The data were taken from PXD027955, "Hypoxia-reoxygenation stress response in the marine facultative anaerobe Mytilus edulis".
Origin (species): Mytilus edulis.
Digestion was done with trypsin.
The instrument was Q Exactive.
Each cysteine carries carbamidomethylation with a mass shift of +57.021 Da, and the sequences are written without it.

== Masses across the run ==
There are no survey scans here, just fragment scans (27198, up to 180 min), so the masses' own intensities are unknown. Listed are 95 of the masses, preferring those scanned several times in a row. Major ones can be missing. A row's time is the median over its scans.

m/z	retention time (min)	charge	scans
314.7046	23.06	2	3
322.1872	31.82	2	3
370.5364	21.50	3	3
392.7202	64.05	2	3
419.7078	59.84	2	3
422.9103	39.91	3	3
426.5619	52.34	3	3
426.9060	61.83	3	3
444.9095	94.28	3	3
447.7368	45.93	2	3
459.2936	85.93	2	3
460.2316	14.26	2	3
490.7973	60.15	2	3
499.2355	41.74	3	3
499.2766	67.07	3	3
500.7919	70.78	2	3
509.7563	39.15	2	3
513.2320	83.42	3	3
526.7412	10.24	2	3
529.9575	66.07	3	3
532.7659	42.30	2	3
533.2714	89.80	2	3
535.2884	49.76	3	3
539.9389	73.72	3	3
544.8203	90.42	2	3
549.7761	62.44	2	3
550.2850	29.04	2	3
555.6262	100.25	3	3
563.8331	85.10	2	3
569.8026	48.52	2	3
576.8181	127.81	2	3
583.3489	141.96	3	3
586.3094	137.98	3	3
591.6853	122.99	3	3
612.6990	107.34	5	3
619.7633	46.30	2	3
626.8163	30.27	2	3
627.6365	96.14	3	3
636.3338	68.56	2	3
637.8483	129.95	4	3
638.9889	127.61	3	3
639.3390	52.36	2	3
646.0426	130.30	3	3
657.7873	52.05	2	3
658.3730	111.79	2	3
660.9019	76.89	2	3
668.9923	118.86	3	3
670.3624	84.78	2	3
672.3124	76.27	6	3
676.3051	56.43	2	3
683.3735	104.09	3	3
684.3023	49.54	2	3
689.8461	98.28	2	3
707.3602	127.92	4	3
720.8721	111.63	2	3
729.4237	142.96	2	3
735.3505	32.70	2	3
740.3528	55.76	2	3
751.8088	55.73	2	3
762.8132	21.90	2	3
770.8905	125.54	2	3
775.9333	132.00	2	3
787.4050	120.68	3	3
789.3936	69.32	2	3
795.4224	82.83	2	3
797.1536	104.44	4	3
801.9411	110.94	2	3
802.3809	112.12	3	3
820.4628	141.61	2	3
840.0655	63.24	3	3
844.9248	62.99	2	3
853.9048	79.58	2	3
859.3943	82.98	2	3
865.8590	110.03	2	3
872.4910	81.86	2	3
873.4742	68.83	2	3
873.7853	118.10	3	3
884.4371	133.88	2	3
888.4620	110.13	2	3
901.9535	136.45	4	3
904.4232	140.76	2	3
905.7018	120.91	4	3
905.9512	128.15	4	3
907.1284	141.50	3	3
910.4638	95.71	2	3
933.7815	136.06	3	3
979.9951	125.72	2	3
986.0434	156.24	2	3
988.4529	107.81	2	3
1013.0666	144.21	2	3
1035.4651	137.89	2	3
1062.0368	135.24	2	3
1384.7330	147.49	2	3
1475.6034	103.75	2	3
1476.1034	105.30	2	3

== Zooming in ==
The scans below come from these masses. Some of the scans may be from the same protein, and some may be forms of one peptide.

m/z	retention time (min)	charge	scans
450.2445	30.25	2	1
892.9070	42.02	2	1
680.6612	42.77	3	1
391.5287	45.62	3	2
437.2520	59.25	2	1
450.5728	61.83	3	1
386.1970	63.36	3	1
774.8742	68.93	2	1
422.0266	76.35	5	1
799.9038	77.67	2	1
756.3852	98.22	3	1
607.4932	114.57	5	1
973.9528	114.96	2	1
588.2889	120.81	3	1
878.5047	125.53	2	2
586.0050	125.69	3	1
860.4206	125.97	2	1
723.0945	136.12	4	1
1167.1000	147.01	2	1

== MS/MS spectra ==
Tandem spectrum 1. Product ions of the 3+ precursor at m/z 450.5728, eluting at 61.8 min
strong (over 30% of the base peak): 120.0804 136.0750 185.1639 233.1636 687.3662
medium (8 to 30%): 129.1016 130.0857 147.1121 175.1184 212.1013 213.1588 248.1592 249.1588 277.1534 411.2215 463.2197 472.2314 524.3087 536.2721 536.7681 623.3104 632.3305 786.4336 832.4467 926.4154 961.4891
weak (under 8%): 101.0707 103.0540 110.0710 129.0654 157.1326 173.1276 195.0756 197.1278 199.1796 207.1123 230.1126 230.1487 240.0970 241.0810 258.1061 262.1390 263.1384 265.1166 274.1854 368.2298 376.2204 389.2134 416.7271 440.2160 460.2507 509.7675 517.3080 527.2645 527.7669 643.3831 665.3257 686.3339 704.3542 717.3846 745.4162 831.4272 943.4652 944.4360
Fragment assignments:
120.0804: imm F
233.1636: a2
832.4467: y7
536.7681: y9-NH3 2+
147.1121: y1
129.1016: y1-H2O
536.2721: b9-NH3 2+
130.0857: y1-NH3
632.3305: y5
961.4891: y8
517.3080: y4
101.0707: imm Q
416.7271: y7 2+
745.4162: y6
262.1390: y2
389.2134: b3
Sequence: FIQESLDRVDK
ID confidence: 0.99

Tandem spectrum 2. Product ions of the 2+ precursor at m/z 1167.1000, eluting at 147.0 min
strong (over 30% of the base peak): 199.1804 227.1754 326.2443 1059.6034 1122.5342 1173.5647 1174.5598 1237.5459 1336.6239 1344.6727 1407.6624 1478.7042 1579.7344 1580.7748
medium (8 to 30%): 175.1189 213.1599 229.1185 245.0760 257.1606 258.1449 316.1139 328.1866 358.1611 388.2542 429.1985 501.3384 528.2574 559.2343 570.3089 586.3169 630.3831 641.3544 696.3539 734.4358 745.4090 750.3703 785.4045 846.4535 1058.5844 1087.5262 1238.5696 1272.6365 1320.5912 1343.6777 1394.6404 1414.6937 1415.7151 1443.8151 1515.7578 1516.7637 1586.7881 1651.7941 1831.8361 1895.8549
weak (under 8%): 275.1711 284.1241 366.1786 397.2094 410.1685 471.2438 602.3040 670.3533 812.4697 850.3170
Fragment assignments:
227.1754: b2
1407.6624: y12
326.2443: b3
1237.5459: y10
1336.6239: y11
1478.7042: y13
199.1804: a2
1122.5342: y9
1174.5598: y10-CH4SO iso1
1173.5647: y10-CH4SO
1579.7344: y14
630.3831: y5
429.1985: int(LDEA)
745.4090: y6
358.1611: int(LDE)
316.1139: int(DEA)
501.3384: y4
213.1599: int(LV)
1272.6365: y11-CH4SO
257.1606: y2-H2O
258.1449: y2-NH3
388.2542: y3
229.1185: int(LD)
328.1866: int(VLD)
1586.7881: y15-CH4SO
846.4535: y7
245.0760: int(DE)
1515.7578: y14-CH4SO
275.1711: y2
471.2438: int(DELI)
Sequence: ILVLDEATAAVDM[Oxidation]ETDELIQK
ID confidence: 0.90

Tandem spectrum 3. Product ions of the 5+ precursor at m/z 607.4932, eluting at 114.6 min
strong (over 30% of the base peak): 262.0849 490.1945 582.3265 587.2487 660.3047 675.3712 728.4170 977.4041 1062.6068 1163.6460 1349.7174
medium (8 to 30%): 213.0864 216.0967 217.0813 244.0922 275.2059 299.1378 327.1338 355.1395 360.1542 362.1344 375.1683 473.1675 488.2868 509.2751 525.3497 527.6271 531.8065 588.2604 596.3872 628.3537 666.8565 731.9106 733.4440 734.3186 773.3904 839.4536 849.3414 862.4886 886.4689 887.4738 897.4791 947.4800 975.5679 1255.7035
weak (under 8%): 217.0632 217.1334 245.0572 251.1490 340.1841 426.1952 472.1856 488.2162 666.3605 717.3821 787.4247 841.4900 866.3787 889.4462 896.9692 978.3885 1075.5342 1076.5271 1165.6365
Fragment assignments:
490.1945: b4
582.3265: y10 2+
675.3712: y11 2+
1062.6068: y9
1163.6460: y10
262.0849: b2
587.2487: b5
1349.7174: y11
977.4041: b8
375.1683: b3
531.8065: y9 2+
360.1542: int(DPF)
734.3186: b6
596.3872: y5
733.4440: y6
731.9106: y12 2+
275.2059: y2
839.4536: y14 2+
862.4886: y7
666.8565: y11-NH3 2+
473.1675: b4-NH3
216.0967: int(SQ)
975.5679: y8
849.3414: b7
525.3497: y4
244.0922: int(DQ)
488.2868: y8 2+
947.4800: y16 2+
213.0864: int(DP)
217.0813: int(TD)
426.1952: b4-CH4SO
472.1856: b4-H2O
245.0572: b2-NH3
488.2162: int(PFDQ)
666.3605: y11-H2O 2+
787.4247: y13-NH3 2+
896.9692: y15 2+
251.1490: int(HL)
Sequence: M[Oxidation]NLDPFDQYTDSQIWTSLEHAHLKK
ID confidence: 0.99

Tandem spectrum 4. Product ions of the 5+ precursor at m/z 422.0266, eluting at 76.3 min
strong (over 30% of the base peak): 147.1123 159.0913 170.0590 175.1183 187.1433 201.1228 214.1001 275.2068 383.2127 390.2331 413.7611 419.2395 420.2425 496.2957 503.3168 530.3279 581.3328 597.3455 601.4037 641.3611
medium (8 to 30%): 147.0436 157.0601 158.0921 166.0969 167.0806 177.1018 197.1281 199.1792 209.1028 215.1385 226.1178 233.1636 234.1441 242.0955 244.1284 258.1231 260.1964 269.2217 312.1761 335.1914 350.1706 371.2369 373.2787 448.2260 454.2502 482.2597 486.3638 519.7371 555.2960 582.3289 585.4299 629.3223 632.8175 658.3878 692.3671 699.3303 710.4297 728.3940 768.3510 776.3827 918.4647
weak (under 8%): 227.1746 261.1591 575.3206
Fragment assignments:
383.2127: y3
175.1183: y1
597.3455: y5
496.2957: y4
187.1433: a2
312.1761: y2
629.3223: b5
215.1385: b2
776.3827: b6
710.4297: y6
371.2369: b3
158.0921: y1-NH3
197.1281: b2-H2O
Sequence: TIREEFKDCTILTIAHR isolated at M+3
ID confidence: 0.99

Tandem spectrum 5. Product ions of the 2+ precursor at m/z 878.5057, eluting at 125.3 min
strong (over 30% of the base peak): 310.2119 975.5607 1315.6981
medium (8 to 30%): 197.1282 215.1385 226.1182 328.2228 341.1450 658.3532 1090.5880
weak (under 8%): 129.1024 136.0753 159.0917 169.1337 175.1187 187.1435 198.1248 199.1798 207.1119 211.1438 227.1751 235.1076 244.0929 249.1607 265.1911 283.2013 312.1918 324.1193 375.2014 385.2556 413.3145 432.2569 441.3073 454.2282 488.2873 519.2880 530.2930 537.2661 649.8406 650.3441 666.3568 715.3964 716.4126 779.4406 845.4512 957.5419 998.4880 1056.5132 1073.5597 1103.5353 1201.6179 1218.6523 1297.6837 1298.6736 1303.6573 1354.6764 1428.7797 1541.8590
Fragment assignments:
1315.6981: y12
975.5607: y9
310.2119: b3-H2O
1090.5880: y10
341.1450: int(PQD)
658.3532: y12 2+
197.1282: b2-H2O
215.1385: b2
328.2228: b3
226.1182: int(PQ)
1218.6523: y11
779.4406: y7
666.3568: y6
1428.7797: y13
187.1435: a2
519.2880: y5
175.1187: y1
1298.6736: y12-NH3
199.1798: int(IL-CO)
207.1119: int(FS-CO)
432.2569: y4
413.3145: a4
537.2661: int(PQDPV)
1201.6179: y11-NH3
244.0929: int(QD)
454.2282: int(LPQD)
649.8406: y12-NH3 2+
1297.6837: y12-H2O
1073.5597: y10-NH3
441.3073: b4
198.1248: int(PQ-CO)
1541.8590: y14
957.5419: y9-H2O
235.1076: int(FS)
488.2873: y9 2+
211.1438: int(LP)
227.1751: int(IL)
Sequence: LTILPQDPVLFSGSLR
ID confidence: 0.80
Also possible: ITIIPQDPVLFSGSLR, 0.15
Mass alone cannot separate the I and L versions.

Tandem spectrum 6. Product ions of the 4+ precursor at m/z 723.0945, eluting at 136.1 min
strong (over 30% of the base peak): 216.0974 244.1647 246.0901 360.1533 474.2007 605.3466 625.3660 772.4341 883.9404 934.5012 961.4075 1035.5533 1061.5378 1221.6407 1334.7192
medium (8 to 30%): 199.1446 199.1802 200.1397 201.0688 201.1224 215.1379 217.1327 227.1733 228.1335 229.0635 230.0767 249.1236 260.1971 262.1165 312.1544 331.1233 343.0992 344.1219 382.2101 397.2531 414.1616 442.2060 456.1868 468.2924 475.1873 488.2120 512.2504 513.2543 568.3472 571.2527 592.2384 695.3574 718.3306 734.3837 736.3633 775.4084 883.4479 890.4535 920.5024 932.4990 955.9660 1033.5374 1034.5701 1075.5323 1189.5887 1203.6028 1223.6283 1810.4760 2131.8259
Fragment assignments:
1221.6407: y10
1035.5533: y9
934.5012: y8
474.2007: b4
246.0901: b2
961.4075: b8
360.1533: int(DPF)
605.3466: y5
1334.7192: y11
216.0974: int(SQ)
883.4479: y15 2+
228.1335: int(NL)
468.2924: y4
331.1233: int(DSQ)
734.3837: y6
201.1224: int(SL)
775.4084: y13 2+
718.3306: b6
955.9660: y16-H2O 2+
571.2527: b5
229.0635: b2-NH3
397.2531: y3
488.2120: int(PFDQ)
456.1868: b4-H2O
260.1971: y2
200.1397: int(NL-CO)
Sequence: MNLDPFDQYTDSQIWTSLEHAHLK
ID confidence: 0.99

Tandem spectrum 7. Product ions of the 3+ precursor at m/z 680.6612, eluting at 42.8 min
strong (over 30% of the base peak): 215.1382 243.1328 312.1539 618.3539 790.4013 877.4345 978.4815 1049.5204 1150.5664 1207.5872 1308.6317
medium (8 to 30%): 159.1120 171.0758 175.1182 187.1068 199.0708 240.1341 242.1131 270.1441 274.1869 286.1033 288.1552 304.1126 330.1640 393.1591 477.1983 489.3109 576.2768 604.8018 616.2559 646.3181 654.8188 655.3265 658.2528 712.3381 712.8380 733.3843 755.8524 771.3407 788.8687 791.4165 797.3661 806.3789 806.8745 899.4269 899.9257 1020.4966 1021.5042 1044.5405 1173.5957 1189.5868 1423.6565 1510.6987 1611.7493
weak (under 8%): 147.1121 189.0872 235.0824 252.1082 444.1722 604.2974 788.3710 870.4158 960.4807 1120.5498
Fragment assignments:
978.4815: y9
215.1382: a2
877.4345: y8
1049.5204: y10
243.1328: b2
1207.5872: y12
790.4013: y7
618.3539: y5
312.1539: b3-H2O
1150.5664: y11
1308.6317: y13
330.1640: b3
806.8745: y16 2+ iso1
175.1182: y1
159.1120: int(SV-CO)
806.3789: y16 2+
489.3109: y4
286.1033: int(TSD-H2O)
899.9257: y18 2+ iso1
1423.6565: y14
712.8380: y14 2+ iso1
1510.6987: y15
187.1068: int(SV)
304.1126: int(TSD)
899.4269: y18 2+
733.3843: y6
755.8524: y15 2+
604.8018: y12 2+ iso1
288.1552: int(SVT)
270.1441: int(SVT-H2O)
171.0758: int(TS-H2O)
797.3661: y16-H2O 2+
1611.7493: y16
712.3381: y14 2+
1189.5868: y12-H2O
655.3265: y13 2+ iso1
654.8188: y13 2+
274.1869: y2
646.3181: y13-NH3 2+
189.0872: int(TS)
604.2974: y12 2+
960.4807: y9-H2O
Sequence: LESVTSDTGTATSGDESKVR
ID confidence: 0.99

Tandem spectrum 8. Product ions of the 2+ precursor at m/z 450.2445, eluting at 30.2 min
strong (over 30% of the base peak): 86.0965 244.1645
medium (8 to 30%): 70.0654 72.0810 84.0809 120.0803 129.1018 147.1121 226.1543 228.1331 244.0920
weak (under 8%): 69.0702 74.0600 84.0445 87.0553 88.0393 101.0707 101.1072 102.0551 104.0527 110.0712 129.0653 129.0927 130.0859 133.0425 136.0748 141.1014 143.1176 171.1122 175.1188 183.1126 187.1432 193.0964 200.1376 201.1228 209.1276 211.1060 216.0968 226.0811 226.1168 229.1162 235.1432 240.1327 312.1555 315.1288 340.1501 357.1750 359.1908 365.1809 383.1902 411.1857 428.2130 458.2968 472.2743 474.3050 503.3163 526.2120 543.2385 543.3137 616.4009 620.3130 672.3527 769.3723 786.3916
Fragment assignments:
86.0965: imm L/I
244.1645: y2
129.1018: y1-H2O
84.0809: imm K-NH3
70.0654: imm P
147.1121: y1
226.1543: y2-H2O
130.0859: y1-NH3
411.1857: b4-NH3
428.2130: b4
101.1072: imm K
543.2385: b5
472.2743: y4
526.2120: b5-NH3
229.1162: int(DI)
88.0393: imm D
201.1228: int(DI-CO)
Sequence: SPDKDIPK
ID confidence: 0.95

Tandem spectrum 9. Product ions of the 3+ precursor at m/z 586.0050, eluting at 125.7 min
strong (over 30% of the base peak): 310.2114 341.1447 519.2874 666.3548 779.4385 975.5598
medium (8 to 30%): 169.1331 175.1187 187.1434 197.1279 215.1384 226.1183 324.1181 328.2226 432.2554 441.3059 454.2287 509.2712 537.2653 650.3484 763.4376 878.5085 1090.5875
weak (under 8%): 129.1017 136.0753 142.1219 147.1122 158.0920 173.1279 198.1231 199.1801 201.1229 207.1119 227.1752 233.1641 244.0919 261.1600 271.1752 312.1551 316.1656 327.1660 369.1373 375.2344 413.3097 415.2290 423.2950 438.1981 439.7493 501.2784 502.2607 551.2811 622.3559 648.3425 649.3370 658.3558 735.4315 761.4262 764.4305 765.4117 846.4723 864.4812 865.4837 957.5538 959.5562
Fragment assignments:
666.3548: y6
779.4385: y7
341.1447: int(PQD)
519.2874: y5
975.5598: y9
310.2114: b3-H2O
432.2554: y4
197.1279: b2-H2O
226.1183: int(PQ)
215.1384: b2
537.2653: int(PQDPV)
650.3484: int(PQDPVL)
1090.5875: y10
175.1187: y1
328.2226: b3
454.2287: int(LPQD)
187.1434: a2
763.4376: b7-H2O
441.3059: b4
413.3097: a4
271.1752: y2-NH3
502.2607: y5-NH3
438.1981: int(PQDP)
244.0919: int(QD)
233.1641: int(LF-CO)
648.3425: y6-H2O
415.2290: y4-NH3
761.4262: y7-H2O
199.1801: int(IL-CO)
158.0920: y1-NH3
423.2950: b4-H2O
198.1231: int(PQ-CO)
312.1551: int(DPV)
658.3558: y12 2+
957.5538: y9-H2O
173.1279: int(SL-CO)
501.2784: y5-H2O
959.5562: b9-H2O
375.2344: y3
261.1600: int(LF)
201.1229: int(SL)
227.1752: int(IL)
Sequence: LTILPQDPVLFSGSLR
ID confidence: 0.80
Also possible: ITIIPQDPVLFSGSLR, 0.15
Mass alone cannot separate the I and L versions.

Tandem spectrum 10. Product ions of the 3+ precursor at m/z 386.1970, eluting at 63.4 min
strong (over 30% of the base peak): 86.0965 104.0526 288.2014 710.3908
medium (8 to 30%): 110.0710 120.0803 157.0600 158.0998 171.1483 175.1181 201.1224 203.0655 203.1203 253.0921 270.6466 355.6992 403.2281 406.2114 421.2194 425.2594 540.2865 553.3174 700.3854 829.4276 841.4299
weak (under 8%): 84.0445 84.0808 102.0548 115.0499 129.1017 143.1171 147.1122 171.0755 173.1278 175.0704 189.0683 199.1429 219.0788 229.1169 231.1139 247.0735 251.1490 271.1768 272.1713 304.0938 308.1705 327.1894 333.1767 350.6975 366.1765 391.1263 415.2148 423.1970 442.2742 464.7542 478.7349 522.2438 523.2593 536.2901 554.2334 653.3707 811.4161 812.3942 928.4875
Fragment assignments:
86.0965: imm L/I
288.2014: y2
104.0526: imm M
710.3908: y6
540.2865: y4
175.1181: y1
110.0710: imm H
270.6466: y4 2+
403.2281: y3
841.4299: y7
355.6992: y6 2+
421.2194: y7 2+
201.1224: b2
203.0655: int(SD)
253.0921: int(HD)
653.3707: y5
229.1169: int(DL)
175.0704: int(SD-CO)
219.0788: int(DM-CO)
304.0938: int(DMG)
173.1278: a2
423.1970: int(GLHD)
391.1263: int(SDMG)
327.1894: y5 2+
251.1490: int(LH)
478.7349: y8 2+
247.0735: int(DM)
522.2438: y9 2+
523.2593: y4-NH3
271.1768: y2-NH3
189.0683: int(MG)
366.1765: int(LHD)
308.1705: int(GLH)
Sequence: ISDMGLHDLR
ID confidence: 0.99
Likely interfering peptide: MVVEFQHLR (3+), giving b2 231.1139, y3 425.2594, y4 553.3174, y5 700.3854, y6 829.4276

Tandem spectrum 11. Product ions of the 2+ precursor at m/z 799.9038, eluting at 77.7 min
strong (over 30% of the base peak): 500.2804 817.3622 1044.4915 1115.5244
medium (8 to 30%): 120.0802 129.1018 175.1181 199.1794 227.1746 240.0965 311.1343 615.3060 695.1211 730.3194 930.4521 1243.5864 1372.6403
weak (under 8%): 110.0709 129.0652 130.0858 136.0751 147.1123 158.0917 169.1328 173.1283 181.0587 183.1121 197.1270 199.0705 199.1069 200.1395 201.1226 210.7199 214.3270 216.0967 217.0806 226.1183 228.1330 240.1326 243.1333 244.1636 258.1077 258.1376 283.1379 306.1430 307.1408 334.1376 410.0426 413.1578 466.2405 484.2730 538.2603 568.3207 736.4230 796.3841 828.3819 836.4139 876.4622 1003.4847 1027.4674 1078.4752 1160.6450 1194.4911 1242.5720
Fragment assignments:
500.2804: y4
817.3622: y7
1044.4915: y9
1115.5244: y10
199.1794: a2
175.1181: y1
930.4521: y8
615.3060: y5
227.1746: b2
240.0965: int(EQ-H2O)
1243.5864: y11
258.1077: int(EQ)
228.1330: int(NL)
1027.4674: y9-NH3
183.1121: int(LS-H2O)
197.1270: int(PV)
201.1226: int(LS)
484.2730: b4
200.1395: int(NL-CO)
243.1333: int(LE)
158.0917: y1-NH3
169.1328: int(PV-CO)
173.1283: int(LS-CO)
Sequence: LLEQANLSDDPVER
ID confidence: 0.99

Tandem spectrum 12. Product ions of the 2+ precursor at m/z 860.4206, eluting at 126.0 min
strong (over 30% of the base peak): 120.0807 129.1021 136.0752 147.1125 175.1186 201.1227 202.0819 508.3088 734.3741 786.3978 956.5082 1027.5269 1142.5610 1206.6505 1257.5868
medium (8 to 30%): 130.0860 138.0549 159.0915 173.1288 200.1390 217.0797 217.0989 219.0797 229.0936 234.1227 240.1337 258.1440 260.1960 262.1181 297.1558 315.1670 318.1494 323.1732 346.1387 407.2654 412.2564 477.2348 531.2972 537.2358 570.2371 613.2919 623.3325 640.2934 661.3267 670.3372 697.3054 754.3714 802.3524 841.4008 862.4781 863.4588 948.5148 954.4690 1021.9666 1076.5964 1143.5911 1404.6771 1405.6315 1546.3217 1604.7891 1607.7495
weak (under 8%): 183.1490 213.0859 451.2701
Fragment assignments:
120.0807: imm F
129.1021: y1-H2O
508.3088: y4
956.5082: y8
1257.5868: y11
786.3978: y6
136.0752: imm Y
1027.5269: y9
1142.5610: y10
202.0819: int(SN)
147.1125: y1
201.1227: b2
234.1227: int(NF-CO)
260.1960: y2
262.1181: int(NF)
623.3325: y5
297.1558: b3-H2O
130.0860: y1-NH3
315.1670: b3
1404.6771: y12
173.1288: a2
407.2654: y3
217.0797: int(DT)
802.3524: b8-H2O
477.2348: int(DTFL)
Sequence: ISNFDDAGLYDTFLK isolated at M+1
ID confidence: 0.99

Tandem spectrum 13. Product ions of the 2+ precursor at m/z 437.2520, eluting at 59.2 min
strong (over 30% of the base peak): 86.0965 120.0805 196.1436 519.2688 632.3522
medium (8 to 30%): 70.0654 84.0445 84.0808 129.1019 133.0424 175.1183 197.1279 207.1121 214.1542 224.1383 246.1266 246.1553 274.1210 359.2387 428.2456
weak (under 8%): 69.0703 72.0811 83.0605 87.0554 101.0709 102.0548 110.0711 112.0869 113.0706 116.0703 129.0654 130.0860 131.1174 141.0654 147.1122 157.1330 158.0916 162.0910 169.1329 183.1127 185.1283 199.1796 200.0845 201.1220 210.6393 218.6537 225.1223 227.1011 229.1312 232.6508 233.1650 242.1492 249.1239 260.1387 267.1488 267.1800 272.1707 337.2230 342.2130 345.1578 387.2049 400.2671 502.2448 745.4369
Fragment assignments:
86.0965: imm L/I
519.2688: y4
632.3522: y5
428.2456: precursor-H2O 2+
175.1183: y1
359.2387: y3
224.1383: b2-H2O
214.1542: a2
246.1553: y2
84.0445: imm Q-NH3
274.1210: int(IC)
133.0424: imm C(cam)
246.1266: int(IC-CO)
101.0709: a1
745.4369: y6
502.2448: y4-NH3
158.0916: y1-NH3
229.1312: y2-NH3
242.1492: b2
345.1578: int(CLA)
225.1223: b2-NH3
260.1387: y4 2+
112.0869: imm R-NH3
387.2049: int(LIC)
157.1330: int(LA-CO)
337.2230: b3-H2O
342.2130: y3-NH3
185.1283: int(LA)
Sequence: QLICLAR
ID confidence: 0.98

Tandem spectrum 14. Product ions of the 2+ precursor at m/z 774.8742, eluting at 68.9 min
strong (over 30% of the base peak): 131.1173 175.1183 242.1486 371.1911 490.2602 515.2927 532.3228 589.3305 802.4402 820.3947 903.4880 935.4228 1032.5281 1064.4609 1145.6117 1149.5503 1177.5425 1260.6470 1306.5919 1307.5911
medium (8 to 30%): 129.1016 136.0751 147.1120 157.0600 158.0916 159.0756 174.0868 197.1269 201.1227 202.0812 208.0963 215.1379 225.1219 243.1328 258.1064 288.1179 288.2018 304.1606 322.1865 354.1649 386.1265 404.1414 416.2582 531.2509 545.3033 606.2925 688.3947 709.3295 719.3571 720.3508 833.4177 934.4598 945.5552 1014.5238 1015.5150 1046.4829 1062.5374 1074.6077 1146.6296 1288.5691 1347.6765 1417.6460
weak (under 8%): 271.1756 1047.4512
Fragment assignments:
903.4880: y8
1032.5281: y9
175.1183: y1
490.2602: y4
589.3305: y5
1145.6117: y10
802.4402: y7
1260.6470: y11
202.0812: b2
1347.6765: y12
404.1414: b4
386.1265: b4-H2O
688.3947: y6
174.0868: a2
158.0916: y1-NH3
304.1606: y2
1014.5238: y9-H2O
Sequence: NSSDLETNVVSVER
ID confidence: 0.99
Likely interfering peptide: TGELSQTNICEGLK (2+), giving y1 147.1120, b2 159.0756, b3 288.1179, y5 606.2925, y7 833.4177, y8 934.4598, y10 1149.5503

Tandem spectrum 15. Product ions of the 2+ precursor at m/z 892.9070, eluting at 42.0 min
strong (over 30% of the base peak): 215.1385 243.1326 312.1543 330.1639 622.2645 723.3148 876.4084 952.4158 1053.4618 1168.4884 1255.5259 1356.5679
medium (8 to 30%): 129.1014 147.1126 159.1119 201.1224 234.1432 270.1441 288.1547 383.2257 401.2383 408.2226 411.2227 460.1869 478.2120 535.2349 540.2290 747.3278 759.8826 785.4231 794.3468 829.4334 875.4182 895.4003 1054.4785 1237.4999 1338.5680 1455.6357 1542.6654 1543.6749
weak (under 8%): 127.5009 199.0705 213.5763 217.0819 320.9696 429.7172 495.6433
Against scan 7, the neutral mass is about 255.16 Da lighter. Shared peaks include that scan's b2 and b3. Moved by the same mass: that scan's y4 to 234.1432 (y2 here), y6 to 478.2120 (y4 here), y7 to 535.2349 (y5 here), y8 to 622.2645 (y6 here), y9 to 723.3148 (y7 here).
Fragment assignments:
1356.5679: y14
312.1543: b3-H2O
1255.5259: y13
243.1326: b2
952.4158: y10
723.3148: y7
215.1385: a2
1053.4618: y11
330.1639: b3
622.2645: y6
1168.4884: y12
794.3468: y8
895.4003: y9
535.2349: y5
129.1014: y1-H2O
1543.6749: y16 iso1
1542.6654: y16
147.1126: y1
1455.6357: y15
234.1432: y2
1338.5680: y14-H2O
411.2227: b4-H2O
1237.4999: y13-H2O
201.1224: int(VT)
478.2120: y4
288.1547: int(SVT)
270.1441: int(SVT-H2O)
199.0705: int(ES-H2O)
217.0819: int(ES)
Sequence: LESVTSDTGTATSGDESK
ID confidence: 0.99

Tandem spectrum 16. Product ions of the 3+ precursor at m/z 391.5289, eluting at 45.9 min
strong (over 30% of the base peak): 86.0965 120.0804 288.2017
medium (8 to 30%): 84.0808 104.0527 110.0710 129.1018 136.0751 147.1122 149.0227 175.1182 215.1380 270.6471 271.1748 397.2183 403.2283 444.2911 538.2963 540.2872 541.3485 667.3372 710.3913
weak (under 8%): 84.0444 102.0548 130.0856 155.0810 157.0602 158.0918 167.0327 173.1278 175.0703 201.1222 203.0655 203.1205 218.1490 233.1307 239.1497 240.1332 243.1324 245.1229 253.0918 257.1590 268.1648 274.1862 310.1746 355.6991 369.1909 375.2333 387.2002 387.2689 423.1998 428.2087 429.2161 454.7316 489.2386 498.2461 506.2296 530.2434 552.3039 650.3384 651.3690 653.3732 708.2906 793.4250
Compared with scan 10, the neutral mass is about 16.00 Da heavier. Shared peaks include scan 10's y1, y2, y3, y4, y4 2+, y5, y6 and y6 2+. Shifted by that mass, divided by the ion's charge: scan 10's y7 2+ to 429.2161, y9 2+ to 530.2434.
Fragment assignments:
86.0965: imm L/I
288.2017: y2
175.1182: y1
540.2872: y4
710.3913: y6
110.0710: imm H
271.1748: y2-NH3
403.2283: y3
397.2183: y7-CH4SO 2+
104.0527: imm M
270.6471: y4 2+
498.2461: y9-CH4SO 2+
201.1222: b2
653.3732: y5
173.1278: a2
203.0655: int(SD)
355.6991: y6 2+
793.4250: y7-CH4SO
253.0918: int(HD)
429.2161: y7 2+
530.2434: y9 2+
158.0918: y1-NH3
175.0703: int(SD-CO)
423.1998: int(GLHD)
Sequence: ISDM[Oxidation]GLHDLR
ID confidence: 0.99

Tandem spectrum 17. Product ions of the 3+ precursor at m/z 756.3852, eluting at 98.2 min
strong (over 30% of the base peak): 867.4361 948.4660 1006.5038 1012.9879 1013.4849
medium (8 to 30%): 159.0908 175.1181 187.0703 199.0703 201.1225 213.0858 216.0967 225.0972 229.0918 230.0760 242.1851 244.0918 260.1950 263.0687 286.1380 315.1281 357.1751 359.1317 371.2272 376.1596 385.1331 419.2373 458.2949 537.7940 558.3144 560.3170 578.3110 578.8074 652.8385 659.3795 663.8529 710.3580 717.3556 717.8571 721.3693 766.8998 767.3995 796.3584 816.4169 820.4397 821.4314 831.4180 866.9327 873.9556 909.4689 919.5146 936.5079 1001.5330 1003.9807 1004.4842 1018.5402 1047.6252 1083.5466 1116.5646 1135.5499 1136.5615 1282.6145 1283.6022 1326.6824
Fragment assignments:
1013.4849: y16 2+ iso1
1012.9879: y16 2+
948.4660: y15 2+
867.4361: y14 2+ iso1
866.9327: y14 2+
159.0908: imm W
1004.4842: y16-H2O 2+ iso1
767.3995: y12 2+ iso1
831.4180: y13 2+
766.8998: y12 2+
371.2272: b3
652.8385: y10 2+
419.2373: y3
1003.9807: y16-H2O 2+
816.4169: b7-NH3
717.8571: y11 2+ iso1
242.1851: b2
717.3556: y11 2+
175.1181: y1
537.7940: y8 2+
558.3144: y4-NH3
Sequence: LKEYAEVETEAEWIRPFR isolated at M+1
ID confidence: 0.99

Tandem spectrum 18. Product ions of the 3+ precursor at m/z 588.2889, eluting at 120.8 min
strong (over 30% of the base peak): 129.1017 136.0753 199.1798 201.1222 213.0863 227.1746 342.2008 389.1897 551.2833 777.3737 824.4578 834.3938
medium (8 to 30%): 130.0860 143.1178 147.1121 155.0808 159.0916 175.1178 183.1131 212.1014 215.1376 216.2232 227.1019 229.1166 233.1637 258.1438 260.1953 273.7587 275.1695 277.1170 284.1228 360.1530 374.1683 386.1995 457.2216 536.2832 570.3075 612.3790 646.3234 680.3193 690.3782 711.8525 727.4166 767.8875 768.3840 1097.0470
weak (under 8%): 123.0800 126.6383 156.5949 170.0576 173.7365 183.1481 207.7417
Fragment assignments:
199.1798: a2
777.3737: y6
834.3938: y7
129.1017: y1-H2O
342.2008: b3
551.2833: y4
213.0863: int(DP)
227.1746: b2
389.1897: y6 2+
201.1222: int(ID-CO)
570.3075: b5
147.1121: y1
258.1438: y2-NH3
130.0860: y1-NH3
277.1170: int(EF)
680.3193: y5
227.1019: int(PE)
360.1530: int(PDF)
386.1995: y3-H2O
229.1166: int(ID)
374.1683: int(PEF)
275.1695: y2
155.0808: int(GP)
284.1228: int(GPE)
Sequence: IIDLDPDFGPEFEQK
ID confidence: 0.99

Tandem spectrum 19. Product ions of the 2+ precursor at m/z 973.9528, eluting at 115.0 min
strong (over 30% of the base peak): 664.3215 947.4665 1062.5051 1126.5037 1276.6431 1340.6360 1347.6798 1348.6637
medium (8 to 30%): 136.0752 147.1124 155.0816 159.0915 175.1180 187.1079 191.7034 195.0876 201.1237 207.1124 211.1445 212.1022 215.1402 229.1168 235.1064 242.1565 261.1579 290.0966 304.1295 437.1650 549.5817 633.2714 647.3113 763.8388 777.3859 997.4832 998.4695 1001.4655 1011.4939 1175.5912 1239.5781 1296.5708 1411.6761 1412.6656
Fragment assignments:
664.3215: y5
1126.5037: y9
1340.6360: y11
1062.5051: y9-CH4SO
1175.5912: y10-CH4SO
437.1650: b4
1239.5781: y10
1411.6761: y12
235.1064: b2
175.1180: y1
304.1295: b3-H2O
290.0966: int(SSD)
207.1124: a2
Sequence: FSSDVATIDSM[Oxidation]LPMNFR
ID confidence: 0.99

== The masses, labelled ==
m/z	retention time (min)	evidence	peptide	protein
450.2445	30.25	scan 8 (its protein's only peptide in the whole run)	SPDKDIPK	DNA-directed primase/polymerase protein (A0A8S3SD62) (rests on one peptide)
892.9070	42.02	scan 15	LESVTSDTGTATSGDESK	ABC-type glutathione-S-conjugate transporter (A0A8S3UR05)
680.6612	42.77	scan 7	LESVTSDTGTATSGDESKVR	ABC-type glutathione-S-conjugate transporter (A0A8S3UR05)
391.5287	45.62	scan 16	ISDM[Oxidation]GLHDLR	ABC-type glutathione-S-conjugate transporter (A0A8S3UR05)
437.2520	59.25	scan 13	QLICLAR	ABC-type glutathione-S-conjugate transporter (A0A8S3UR05)
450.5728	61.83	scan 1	FIQESLDRVDK	ABC-type glutathione-S-conjugate transporter (A0A8S3UR05)
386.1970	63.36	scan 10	ISDMGLHDLR	ABC-type glutathione-S-conjugate transporter (A0A8S3UR05)
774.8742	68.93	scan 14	NSSDLETNVVSVER	ABC-type glutathione-S-conjugate transporter (A0A8S3UR05)
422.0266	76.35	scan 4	TIREEFKDCTILTIAHR isolated at M+3	ABC-type glutathione-S-conjugate transporter (A0A8S3UR05)
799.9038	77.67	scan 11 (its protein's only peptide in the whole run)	LLEQANLSDDPVER	Oxysterol-binding protein (A0A8S3U885) (rests on one peptide)
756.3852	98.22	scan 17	LKEYAEVETEAEWIRPFR isolated at M+1	ABC-type glutathione-S-conjugate transporter (A0A8S3UR05)
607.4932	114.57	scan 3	M[Oxidation]NLDPFDQYTDSQIWTSLEHAHLKK	ABC-type glutathione-S-conjugate transporter (A0A8S3UR05)
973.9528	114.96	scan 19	FSSDVATIDSM[Oxidation]LPMNFR	ABC-type glutathione-S-conjugate transporter (A0A8S3UR05)
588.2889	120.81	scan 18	IIDLDPDFGPEFEQK	Protein HTATIP2 (A0A8S3UWW6)
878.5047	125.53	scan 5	LTILPQDPVLFSGSLR (I or L uncertain)	ABC-type glutathione-S-conjugate transporter (A0A8S3UR05)
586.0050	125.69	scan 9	LTILPQDPVLFSGSLR (I or L uncertain)	ABC-type glutathione-S-conjugate transporter (A0A8S3UR05)
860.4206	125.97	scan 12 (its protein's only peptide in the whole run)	ISNFDDAGLYDTFLK isolated at M+1	RNA helicase (A0A8S3UNF0) (rests on one peptide)
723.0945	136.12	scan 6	MNLDPFDQYTDSQIWTSLEHAHLK	ABC-type glutathione-S-conjugate transporter (A0A8S3UR05)
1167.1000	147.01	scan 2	ILVLDEATAAVDM[Oxidation]ETDELIQK	ABC-type glutathione-S-conjugate transporter (A0A8S3UR05)

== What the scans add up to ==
- Scans 1, 2, 3, 4, 5, 6, 7, 9, 10, 13, 14, 15, 16, 17 and 19: 13 peptides of ABC-type glutathione-S-conjugate transporter (MEDL_58074, A0A8S3UR05). These scans cover residues 860-879, 1057-1073, 1141-1151, 1215-1246, 1323-1332, 1531-1571, 1597-1603 and 1611-1648 of its 1942 residues.